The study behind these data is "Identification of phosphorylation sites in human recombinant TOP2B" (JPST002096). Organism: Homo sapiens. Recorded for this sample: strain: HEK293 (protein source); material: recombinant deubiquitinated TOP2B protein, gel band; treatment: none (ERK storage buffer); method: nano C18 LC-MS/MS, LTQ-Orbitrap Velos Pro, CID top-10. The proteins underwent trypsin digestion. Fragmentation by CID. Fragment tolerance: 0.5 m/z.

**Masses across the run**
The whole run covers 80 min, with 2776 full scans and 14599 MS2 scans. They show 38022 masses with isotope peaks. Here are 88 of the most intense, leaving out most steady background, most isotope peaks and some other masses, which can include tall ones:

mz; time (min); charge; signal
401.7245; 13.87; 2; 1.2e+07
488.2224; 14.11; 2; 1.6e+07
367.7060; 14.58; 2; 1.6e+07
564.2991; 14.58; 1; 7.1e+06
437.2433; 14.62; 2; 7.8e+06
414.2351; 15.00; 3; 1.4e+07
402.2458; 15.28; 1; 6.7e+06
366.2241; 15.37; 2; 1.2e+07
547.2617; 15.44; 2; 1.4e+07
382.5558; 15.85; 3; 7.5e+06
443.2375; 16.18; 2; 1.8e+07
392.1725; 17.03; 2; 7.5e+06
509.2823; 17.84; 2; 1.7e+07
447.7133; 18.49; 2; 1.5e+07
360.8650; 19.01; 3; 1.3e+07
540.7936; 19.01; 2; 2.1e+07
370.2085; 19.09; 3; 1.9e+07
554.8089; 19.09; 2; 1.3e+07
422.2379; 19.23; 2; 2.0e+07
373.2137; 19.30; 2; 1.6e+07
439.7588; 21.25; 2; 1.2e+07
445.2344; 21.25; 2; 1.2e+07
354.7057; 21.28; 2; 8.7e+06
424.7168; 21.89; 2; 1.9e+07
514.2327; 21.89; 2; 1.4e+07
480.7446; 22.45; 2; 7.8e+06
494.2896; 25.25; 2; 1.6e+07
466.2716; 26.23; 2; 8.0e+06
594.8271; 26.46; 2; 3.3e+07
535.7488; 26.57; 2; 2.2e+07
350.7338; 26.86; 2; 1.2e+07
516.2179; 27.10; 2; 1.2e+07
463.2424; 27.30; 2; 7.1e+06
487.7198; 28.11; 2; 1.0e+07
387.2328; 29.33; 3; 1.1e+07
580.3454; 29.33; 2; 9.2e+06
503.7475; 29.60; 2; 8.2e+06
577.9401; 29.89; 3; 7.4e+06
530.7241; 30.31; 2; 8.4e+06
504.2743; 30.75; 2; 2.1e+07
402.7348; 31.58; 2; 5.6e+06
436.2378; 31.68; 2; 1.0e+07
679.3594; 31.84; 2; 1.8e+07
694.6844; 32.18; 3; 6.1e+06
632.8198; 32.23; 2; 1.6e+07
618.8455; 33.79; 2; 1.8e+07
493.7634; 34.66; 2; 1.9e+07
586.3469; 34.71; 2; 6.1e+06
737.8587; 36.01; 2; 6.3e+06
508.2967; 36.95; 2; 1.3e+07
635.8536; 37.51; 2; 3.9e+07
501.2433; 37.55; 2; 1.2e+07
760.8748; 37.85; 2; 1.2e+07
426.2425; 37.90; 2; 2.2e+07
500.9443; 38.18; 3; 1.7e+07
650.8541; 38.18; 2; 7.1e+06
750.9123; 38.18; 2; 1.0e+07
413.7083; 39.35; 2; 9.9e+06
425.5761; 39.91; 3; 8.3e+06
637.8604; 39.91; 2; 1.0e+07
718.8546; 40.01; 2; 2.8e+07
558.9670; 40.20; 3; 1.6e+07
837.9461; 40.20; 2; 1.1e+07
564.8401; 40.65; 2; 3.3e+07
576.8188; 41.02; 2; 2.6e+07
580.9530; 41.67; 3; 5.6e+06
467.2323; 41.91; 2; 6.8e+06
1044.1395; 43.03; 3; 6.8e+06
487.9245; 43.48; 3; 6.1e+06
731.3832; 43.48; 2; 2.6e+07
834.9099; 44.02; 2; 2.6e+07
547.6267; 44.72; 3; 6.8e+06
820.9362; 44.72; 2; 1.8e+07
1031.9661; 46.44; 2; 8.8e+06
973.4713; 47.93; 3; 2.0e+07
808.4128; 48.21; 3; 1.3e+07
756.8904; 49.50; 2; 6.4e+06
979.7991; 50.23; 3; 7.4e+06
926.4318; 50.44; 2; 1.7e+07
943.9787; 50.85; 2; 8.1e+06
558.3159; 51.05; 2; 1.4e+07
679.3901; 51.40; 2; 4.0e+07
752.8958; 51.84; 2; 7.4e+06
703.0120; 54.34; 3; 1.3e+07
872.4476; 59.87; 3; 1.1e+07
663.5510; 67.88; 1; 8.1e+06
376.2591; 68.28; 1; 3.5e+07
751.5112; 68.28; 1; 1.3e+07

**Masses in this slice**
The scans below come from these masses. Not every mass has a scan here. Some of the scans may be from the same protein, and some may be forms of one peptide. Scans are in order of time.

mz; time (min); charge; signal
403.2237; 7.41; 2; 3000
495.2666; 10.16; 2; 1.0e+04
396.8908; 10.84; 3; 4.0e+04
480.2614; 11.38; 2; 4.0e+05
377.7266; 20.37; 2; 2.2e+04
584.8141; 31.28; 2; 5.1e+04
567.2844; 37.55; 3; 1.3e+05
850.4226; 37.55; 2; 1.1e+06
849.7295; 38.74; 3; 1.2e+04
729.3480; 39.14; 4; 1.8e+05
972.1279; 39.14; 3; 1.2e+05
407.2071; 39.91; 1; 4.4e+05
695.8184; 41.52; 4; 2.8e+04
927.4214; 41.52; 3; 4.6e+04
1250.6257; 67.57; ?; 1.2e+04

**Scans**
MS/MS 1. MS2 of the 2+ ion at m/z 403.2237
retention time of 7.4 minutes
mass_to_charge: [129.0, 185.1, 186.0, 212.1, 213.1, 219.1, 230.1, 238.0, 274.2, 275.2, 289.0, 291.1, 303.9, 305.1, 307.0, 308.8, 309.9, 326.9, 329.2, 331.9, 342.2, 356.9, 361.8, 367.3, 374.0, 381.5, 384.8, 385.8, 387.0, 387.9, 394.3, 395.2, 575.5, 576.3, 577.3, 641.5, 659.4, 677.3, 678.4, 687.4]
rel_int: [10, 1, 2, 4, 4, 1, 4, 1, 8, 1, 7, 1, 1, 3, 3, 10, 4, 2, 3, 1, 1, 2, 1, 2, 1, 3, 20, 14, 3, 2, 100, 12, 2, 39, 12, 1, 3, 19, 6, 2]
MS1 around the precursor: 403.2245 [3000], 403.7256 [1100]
What each peak is:
291.1 y(3)
576.3 y(6)
677.3 y(7)
230.1 b(2)
129.0 y(1)-H2O
274.2 y(3)-NH3
212.1 b(2)-H2O
394.3 precursor-H2O++
577.3 y(6) M+1
678.4 y(7) M+1
Rank 1: KTPTSSGK
Chance of being right: 0.98
Source protein: DNA topoisomerase 2-beta (TOP2B, Q02880)

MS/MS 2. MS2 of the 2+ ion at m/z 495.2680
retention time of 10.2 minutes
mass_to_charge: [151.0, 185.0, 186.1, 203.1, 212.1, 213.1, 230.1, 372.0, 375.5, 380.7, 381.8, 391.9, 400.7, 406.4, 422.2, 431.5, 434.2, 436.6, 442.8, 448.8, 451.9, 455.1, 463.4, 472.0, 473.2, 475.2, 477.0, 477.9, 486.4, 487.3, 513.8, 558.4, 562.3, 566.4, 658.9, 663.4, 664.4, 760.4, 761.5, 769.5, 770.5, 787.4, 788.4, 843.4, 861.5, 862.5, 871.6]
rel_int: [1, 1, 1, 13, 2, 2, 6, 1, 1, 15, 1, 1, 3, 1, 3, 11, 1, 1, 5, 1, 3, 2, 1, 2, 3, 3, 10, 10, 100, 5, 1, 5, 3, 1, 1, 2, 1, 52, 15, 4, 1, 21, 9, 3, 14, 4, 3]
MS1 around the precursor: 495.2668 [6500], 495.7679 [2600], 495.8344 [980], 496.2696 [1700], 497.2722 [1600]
Against scan 1, this peptide measures about 184.09 Da heavier. Shared peaks include scan 1's b(2). Moved by the same mass: scan 1's y(3) to 475.2 (y(5) here), y(6) to 760.4 (y(8) here), y(7) to 861.5 (y(9) here).
What each peak is:
203.1 y(2)
475.2 y(5)
562.3 y(6)
663.4 y(7)
760.4 y(8)
380.7 y(8)++
861.5 y(9)
431.5 y(9)++
230.1 b(2)
787.4 b(8)
442.8 b(9)++
843.4 y(9)-H2O
422.2 y(9)-H2O++
213.1 b(2)-NH3
769.5 b(8)-H2O
486.4 precursor-H2O++
664.4 y(7) M+1
761.5 y(8) M+1
788.4 b(8) M+1
862.5 y(9) M+1
Rank 1: KTPTSSGKPS
Chance of being right: 0.99
Source protein: DNA topoisomerase 2-beta (TOP2B, Q02880)

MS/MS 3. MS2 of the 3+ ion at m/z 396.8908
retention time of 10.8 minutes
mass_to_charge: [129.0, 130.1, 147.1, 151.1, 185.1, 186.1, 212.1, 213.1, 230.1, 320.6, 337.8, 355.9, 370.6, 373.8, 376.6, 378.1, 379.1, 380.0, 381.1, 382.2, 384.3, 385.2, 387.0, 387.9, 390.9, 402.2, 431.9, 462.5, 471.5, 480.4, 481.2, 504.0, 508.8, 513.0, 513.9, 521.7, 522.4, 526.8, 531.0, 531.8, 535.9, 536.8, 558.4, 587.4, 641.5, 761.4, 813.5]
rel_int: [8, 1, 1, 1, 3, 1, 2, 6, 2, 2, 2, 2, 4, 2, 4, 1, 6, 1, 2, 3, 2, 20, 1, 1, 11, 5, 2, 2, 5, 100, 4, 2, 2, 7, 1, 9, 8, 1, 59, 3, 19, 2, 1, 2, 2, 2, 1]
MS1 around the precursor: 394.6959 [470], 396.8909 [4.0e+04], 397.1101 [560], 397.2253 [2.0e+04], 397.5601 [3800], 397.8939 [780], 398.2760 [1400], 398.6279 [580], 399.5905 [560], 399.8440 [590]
Relative to scan 2, the neutral mass is about 199.13 Da heavier. Recurring here: scan 2's b(2). Shifted by that mass, divided by the ion's charge: scan 2's y(2) to 402.2 (y(4) here), y(8)++ to 480.4 (y(10)++ here), y(9)++ to 531.0 (y(11)++ here).
What each peak is:
402.2 y(4)
381.1 y(8)++
431.9 y(9)++
480.4 y(10)++
531.0 y(11)++
230.1 b(2)
129.0 y(1)-H2O
384.3 y(4)-H2O
213.1 b(2)-NH3
513.0 b(11)-H2O++
385.2 y(4)-NH3 or b(8)-H2O++
521.7 b(11)++ or y(11)-H2O++
390.9 precursor-H2O+++
Rank 1: KTPTSSGKPSAK
Chance of being right: 0.99
Source protein: DNA topoisomerase 2-beta (TOP2B, Q02880)

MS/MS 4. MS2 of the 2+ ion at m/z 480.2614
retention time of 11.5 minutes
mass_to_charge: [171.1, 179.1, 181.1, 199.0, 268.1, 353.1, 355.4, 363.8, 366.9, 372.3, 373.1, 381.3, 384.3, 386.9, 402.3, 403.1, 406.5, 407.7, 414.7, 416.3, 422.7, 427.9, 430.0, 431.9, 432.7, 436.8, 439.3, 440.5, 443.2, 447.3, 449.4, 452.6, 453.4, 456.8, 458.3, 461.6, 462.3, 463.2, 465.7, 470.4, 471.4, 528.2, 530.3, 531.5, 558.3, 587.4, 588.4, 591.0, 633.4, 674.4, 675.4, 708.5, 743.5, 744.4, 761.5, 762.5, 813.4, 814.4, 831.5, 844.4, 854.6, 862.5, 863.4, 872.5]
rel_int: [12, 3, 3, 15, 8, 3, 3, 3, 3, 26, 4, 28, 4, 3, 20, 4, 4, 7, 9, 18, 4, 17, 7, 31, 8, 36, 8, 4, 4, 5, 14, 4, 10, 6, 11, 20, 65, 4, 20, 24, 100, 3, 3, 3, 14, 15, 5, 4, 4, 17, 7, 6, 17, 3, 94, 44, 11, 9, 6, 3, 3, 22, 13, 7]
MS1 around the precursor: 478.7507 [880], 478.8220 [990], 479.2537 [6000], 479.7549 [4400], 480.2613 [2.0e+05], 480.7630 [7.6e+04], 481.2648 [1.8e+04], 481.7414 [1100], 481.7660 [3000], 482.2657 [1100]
Compared with scan 3, the neutral mass is about 229.14 Da lighter. The peaks in common include scan 3's y(4), y(8)++ and y(9)++.
What each peak is:
402.3 y(4)
587.4 y(6)
674.4 y(7)
761.5 y(8)
381.3 y(8)++
862.5 y(9)
431.9 y(9)++
558.3 b(6)
813.4 b(9)
384.3 y(4)-H2O
743.5 y(8)-H2O
844.4 y(9)-H2O
181.1 b(2)-H2O
268.1 b(3)-H2O
171.1 a(2)
471.4 precursor-H2O++
403.1 y(4) M+1
588.4 y(6) M+1
675.4 y(7) M+1
762.5 y(8) M+1
863.4 y(9) M+1
Rank 1: PTSSGKPSAK
Chance of being right: 0.99
Source protein: DNA topoisomerase 2-beta (TOP2B, Q02880)

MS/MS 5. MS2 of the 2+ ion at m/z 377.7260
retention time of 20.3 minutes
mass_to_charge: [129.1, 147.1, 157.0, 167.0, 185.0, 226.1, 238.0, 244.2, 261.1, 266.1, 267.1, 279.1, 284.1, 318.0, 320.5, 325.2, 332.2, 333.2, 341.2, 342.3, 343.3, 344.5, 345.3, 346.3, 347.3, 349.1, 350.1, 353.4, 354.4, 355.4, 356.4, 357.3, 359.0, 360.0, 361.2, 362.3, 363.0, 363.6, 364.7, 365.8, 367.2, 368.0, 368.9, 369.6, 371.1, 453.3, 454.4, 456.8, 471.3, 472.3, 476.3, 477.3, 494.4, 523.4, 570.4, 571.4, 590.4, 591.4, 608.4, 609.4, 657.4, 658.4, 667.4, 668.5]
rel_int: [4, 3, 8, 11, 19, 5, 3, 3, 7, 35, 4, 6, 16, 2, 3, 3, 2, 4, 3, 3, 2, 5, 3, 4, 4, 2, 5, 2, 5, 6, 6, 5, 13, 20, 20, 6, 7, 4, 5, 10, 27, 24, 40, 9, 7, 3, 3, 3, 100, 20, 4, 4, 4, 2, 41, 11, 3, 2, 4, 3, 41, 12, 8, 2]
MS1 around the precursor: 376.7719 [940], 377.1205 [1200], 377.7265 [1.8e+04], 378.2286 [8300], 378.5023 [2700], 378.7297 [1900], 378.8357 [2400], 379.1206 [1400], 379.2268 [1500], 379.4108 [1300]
What each peak is:
147.1 y(1)
261.1 y(2)
471.3 y(4)
570.4 y(5)
657.4 y(6)
185.0 b(2)
284.1 b(3)
494.4 b(5)
608.4 b(6)
129.1 y(1)-H2O
167.0 b(2)-H2O
266.1 b(3)-H2O
476.3 b(5)-H2O
157.0 a(2)
368.9 precursor-H2O++
472.3 y(4) M+1
571.4 y(5) M+1
658.4 y(6) M+1
Rank 1: PSVPINK
Chance of being right: 0.99
Source protein: DNA topoisomerase 2-beta (TOP2B, Q02880)

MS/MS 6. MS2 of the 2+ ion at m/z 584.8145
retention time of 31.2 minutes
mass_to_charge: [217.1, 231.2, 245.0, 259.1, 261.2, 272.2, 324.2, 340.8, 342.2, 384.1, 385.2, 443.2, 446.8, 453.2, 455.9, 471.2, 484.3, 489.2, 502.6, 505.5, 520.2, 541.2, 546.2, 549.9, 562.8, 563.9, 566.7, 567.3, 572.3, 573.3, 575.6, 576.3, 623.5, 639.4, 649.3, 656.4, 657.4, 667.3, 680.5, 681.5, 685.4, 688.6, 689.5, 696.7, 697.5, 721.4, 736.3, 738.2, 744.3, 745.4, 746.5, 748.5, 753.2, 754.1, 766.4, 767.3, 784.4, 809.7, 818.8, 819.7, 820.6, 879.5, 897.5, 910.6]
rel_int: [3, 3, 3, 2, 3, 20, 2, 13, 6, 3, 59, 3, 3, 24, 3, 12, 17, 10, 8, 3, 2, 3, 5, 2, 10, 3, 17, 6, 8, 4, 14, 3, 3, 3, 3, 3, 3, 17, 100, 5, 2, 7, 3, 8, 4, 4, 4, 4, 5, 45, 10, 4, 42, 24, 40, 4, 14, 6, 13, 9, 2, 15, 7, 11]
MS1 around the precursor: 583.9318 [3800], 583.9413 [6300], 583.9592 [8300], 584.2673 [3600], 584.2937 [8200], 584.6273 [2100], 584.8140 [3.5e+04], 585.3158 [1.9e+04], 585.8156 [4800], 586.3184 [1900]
What each peak is:
272.2 y(2)
385.2 y(3)
484.3 y(4)
680.5 y(6)
340.8 y(6)++
910.6 y(8)
259.1 b(2)
489.2 b(4)
685.4 b(6)
784.4 b(7)
897.5 b(8)
342.2 b(3)-H2O
471.2 b(4)-H2O
667.3 b(6)-H2O
766.4 b(7)-H2O
879.5 b(8)-H2O
231.2 a(2)
681.5 y(6) M+1
767.3 b(7)-H2O M+1
Rank 1: EETEPVVIPR
Chance of being right: 0.99
Source protein: DNA topoisomerase 2-beta (TOP2B, Q02880)

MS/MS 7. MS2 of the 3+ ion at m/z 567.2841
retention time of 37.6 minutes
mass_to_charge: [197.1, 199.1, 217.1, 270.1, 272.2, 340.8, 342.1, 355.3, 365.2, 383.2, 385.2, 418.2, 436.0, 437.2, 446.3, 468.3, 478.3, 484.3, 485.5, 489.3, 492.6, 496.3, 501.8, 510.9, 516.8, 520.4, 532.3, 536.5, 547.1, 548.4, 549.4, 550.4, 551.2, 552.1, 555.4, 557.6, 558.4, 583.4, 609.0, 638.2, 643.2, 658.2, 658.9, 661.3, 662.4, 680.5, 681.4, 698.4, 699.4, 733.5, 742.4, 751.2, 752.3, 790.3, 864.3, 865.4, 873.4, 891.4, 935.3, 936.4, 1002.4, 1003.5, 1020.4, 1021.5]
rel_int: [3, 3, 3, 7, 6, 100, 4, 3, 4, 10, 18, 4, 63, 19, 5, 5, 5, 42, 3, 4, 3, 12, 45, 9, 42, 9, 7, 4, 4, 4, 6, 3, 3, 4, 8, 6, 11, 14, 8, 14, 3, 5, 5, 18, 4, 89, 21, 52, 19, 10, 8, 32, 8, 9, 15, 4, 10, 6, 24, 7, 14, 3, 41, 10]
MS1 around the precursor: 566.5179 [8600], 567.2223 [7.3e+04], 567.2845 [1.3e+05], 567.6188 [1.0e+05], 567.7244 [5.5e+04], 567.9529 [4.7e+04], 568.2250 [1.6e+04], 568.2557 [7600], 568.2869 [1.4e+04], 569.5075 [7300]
Relative to scan 6, this peptide measures about 531.22 Da heavier. The peaks in common include scan 6's y(2), y(3), y(4), y(6) and y(6)++. Shifted by that mass: scan 6's b(2) to 790.3 (b(7) here), b(4) to 1020.4 (b(9) here).
What each peak is:
272.2 y(2)
385.2 y(3)
484.3 y(4)
583.4 y(5)
680.5 y(6)
340.8 y(6)++
520.4 y(9)++
742.4 y(13)++
217.1 b(2)
532.3 b(5)
661.3 b(6)
790.3 b(7)
891.4 b(8)
446.3 b(8)++
1020.4 b(9)
510.9 b(9)++
733.5 y(13)-H2O++
199.1 b(2)-H2O
643.2 b(6)-H2O
873.4 b(8)-H2O
1002.4 b(9)-H2O
501.8 b(9)-H2O++
485.5 y(4) M+1
681.4 y(6) M+1
1003.5 b(9)-H2O M+1
1021.5 b(9) M+1
Rank 1: SESDLEETEPVVIPR
Chance of being right: 0.99
Source protein: DNA topoisomerase 2-beta (TOP2B, Q02880)

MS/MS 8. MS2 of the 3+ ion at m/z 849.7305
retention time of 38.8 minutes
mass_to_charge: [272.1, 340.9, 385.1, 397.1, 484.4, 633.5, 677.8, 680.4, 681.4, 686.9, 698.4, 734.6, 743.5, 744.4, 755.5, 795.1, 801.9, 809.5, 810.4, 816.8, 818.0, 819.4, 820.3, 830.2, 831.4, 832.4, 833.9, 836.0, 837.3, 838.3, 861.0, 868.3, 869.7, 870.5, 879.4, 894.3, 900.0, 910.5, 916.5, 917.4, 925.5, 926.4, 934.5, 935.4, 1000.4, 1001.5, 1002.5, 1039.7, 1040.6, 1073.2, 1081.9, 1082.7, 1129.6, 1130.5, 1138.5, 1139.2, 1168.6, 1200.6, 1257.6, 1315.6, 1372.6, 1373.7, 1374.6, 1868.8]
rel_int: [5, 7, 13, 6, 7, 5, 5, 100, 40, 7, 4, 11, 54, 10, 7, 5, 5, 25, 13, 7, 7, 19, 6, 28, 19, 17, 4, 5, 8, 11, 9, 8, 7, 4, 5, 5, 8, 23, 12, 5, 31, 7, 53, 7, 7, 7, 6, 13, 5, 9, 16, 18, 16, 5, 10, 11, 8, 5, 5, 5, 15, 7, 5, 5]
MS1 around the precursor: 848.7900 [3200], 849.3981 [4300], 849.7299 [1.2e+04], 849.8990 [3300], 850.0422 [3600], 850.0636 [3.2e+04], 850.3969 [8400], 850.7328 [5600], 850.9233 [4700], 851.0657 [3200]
Relative to scan 7, the neutral mass is about 847.34 Da heavier. The peaks in common include scan 7's y(2), y(3), y(4), y(6) and y(6)++. Shifted by that mass, divided by the ion's charge: scan 7's b(9)++ to 934.5 (b(16)++ here).
What each peak is:
272.1 y(2)
385.1 y(3)
484.4 y(4)
680.4 y(6)
340.9 y(6)++
809.5 y(7)
910.5 y(8)
1039.7 y(9)
1168.6 y(10)
935.4 b(8)
819.4 b(14)++
934.5 b(16)++
1081.9 b(19)++
1138.5 b(20)++
861.0 b(15)-H2O++
925.5 b(16)-H2O++
1073.2 b(19)-H2O++
1129.6 b(20)-H2O++
681.4 y(6) M+1
810.4 y(7) M+1
1040.6 y(9) M+1
Rank 1: WSDDESKSESDLEETEPVVIPR
Chance of being right: 0.90
Source protein: DNA topoisomerase 2-beta (TOP2B, Q02880)

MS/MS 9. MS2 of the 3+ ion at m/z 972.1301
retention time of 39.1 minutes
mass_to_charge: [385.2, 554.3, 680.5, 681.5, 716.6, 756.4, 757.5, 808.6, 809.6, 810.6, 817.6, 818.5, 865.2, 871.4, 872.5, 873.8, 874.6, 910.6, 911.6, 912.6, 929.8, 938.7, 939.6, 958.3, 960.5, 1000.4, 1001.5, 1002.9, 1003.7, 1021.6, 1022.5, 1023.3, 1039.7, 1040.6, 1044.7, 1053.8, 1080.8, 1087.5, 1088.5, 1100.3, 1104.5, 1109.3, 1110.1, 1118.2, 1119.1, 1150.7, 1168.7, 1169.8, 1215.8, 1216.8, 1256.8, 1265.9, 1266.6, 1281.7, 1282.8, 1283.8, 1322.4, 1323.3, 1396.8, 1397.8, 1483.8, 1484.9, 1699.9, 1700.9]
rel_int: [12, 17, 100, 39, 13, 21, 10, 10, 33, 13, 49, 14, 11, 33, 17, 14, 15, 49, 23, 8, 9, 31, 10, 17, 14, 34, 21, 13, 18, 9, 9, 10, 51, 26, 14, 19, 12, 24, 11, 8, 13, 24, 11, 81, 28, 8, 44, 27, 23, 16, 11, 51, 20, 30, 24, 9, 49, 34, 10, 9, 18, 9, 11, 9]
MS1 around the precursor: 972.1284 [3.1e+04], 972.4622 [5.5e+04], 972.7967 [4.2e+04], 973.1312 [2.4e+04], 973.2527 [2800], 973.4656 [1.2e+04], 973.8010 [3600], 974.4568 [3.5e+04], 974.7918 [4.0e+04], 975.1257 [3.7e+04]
Compared with scan 8, the neutral mass is about 367.20 Da heavier. Recurring here: scan 8's y(3), y(6), y(7), y(8), y(9) and y(10). Shifted by that mass, divided by the ion's charge: that scan's b(14)++ to 1002.9 (b(17)++ here), b(16)++ to 1118.2 (b(19)++ here), b(19)++ to 1265.9 (b(22)++ here), b(20)++ to 1322.4 (b(23)++ here).
What each peak is:
385.2 y(3)
680.5 y(6)
809.6 y(7)
910.6 y(8)
1039.7 y(9)
1168.7 y(10)
1281.7 y(11)
1396.8 y(12)
1483.8 y(13)
1699.9 y(15)
958.3 y(17)++
1022.5 y(18)++
554.3 b(4)
756.4 b(6)
871.4 b(7)
1000.4 b(8)
1087.5 b(9)
716.6 b(12)++
817.6 b(14)++
873.8 b(15)++
938.7 b(16)++
1002.9 b(17)++
1053.8 b(18)++
1118.2 b(19)++
1265.9 b(22)++
1322.4 b(23)++
1021.6 y(9)-H2O
1150.7 y(10)-H2O
808.6 b(14)-H2O++
865.2 b(15)-H2O++
1044.7 b(18)-H2O++
1256.8 b(22)-H2O++
681.5 y(6) M+1
757.5 b(6) M+1
810.6 y(7) M+1
872.5 b(7) M+1
911.6 y(8) M+1
1001.5 b(8) M+1
1040.6 y(9) M+1
1088.5 b(9) M+1
1169.8 y(10) M+1
1282.8 y(11) M+1
1397.8 y(12) M+1
1484.9 y(13) M+1
1700.9 y(15) M+1
Rank 1: RNPWSDDESKSESDLEETEPVVIPR
Chance of being right: 0.99
Source protein: DNA topoisomerase 2-beta (TOP2B, Q02880)

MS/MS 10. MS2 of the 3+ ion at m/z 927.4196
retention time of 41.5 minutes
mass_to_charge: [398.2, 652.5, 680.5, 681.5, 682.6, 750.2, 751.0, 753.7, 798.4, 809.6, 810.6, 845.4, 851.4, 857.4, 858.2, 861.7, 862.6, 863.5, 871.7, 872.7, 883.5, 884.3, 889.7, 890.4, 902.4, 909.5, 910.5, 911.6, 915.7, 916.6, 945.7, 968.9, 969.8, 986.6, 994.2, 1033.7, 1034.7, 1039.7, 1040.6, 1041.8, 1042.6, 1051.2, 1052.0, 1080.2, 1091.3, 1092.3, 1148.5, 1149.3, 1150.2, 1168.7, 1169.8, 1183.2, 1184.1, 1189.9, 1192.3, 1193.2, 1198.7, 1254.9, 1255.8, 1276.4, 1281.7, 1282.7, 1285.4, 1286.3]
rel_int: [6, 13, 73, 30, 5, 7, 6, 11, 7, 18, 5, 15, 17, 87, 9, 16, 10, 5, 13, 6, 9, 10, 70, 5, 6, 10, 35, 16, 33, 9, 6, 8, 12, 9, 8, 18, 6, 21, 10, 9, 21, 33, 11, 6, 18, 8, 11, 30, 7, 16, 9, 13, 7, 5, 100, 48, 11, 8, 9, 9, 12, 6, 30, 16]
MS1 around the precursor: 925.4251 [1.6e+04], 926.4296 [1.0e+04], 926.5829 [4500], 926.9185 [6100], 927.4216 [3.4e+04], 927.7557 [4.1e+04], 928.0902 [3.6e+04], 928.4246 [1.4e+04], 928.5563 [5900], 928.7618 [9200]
What each peak is: no assignments
Rank 1: unassigned

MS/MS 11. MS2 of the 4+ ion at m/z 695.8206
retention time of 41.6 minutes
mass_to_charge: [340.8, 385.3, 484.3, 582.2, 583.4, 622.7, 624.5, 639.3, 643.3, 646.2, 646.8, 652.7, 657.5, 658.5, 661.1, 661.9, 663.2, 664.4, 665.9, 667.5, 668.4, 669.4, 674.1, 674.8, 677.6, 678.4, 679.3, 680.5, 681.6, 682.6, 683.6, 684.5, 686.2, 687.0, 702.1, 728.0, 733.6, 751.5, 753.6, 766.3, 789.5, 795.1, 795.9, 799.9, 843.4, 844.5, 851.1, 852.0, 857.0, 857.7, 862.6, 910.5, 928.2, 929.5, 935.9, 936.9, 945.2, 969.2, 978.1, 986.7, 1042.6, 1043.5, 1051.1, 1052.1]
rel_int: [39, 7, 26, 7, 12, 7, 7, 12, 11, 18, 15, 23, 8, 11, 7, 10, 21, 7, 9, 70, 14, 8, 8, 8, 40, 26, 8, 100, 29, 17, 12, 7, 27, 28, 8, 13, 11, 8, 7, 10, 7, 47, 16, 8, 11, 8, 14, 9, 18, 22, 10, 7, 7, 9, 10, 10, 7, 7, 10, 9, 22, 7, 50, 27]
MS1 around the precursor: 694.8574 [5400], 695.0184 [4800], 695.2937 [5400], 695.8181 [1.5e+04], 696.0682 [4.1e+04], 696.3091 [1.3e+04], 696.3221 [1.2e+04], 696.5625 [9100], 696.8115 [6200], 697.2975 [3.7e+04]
Against scan 9, this peptide measures about 134.12 Da lighter. The peaks in common include scan 9's y(3), y(6) and y(8). Moved by the same mass, divided by the ion's charge: scan 9's b(17)++ to 935.9 (b(16)++ here), b(18)++ to 986.7 (b(17)++ here), b(19)++ to 1051.1 (b(18)++ here).
What each peak is:
385.3 y(3)
484.3 y(4)
583.4 y(5)
680.5 y(6)
340.8 y(6)++
910.5 y(8)
753.6 y(13)++
969.2 y(17)++
728.0 y(19)+++
766.3 y(20)+++
795.1 y(21)+++
935.9 b(16)++
986.7 b(17)++
1051.1 b(18)++
582.2 b(5)-H2O
681.6 y(6) M+1
Rank 1: NPWSDDESKSESDLEETEPVVIPR plus a sodium ion in place of a proton (+21.982 Da), site not determined
Chance of being right: 0.90
Source protein: DNA topoisomerase 2-beta (TOP2B, Q02880)

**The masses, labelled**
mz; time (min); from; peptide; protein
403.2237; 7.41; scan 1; KTPTSSGK; TOP2B
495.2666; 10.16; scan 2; KTPTSSGKPS; TOP2B
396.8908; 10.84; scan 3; KTPTSSGKPSAK; TOP2B
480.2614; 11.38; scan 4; PTSSGKPSAK; TOP2B
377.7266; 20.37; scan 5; PSVPINK; TOP2B
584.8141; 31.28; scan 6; EETEPVVIPR; TOP2B
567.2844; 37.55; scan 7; SESDLEETEPVVIPR; TOP2B
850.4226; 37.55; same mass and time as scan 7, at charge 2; SESDLEETEPVVIPR; TOP2B
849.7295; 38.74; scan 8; WSDDESKSESDLEETEPVVIPR; TOP2B
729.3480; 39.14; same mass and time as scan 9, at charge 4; RNPWSDDESKSESDLEETEPVVIPR; TOP2B
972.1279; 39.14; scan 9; RNPWSDDESKSESDLEETEPVVIPR; TOP2B
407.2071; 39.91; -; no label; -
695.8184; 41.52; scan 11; NPWSDDESKSESDLEETEPVVIPR plus a sodium ion in place of a proton (+21.982 Da), site not determined; TOP2B
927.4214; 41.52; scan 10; no label; -
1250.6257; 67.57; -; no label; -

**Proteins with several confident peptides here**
- Scans 1, 2, 3, 4, 5, 6, 7, 8, 9 and 11: 10 peptides of DNA topoisomerase 2-beta (TOP2B, Q02880). These scans cover residues 1293-1299, 1316-1327 and 1332-1356 of its 1626 residues.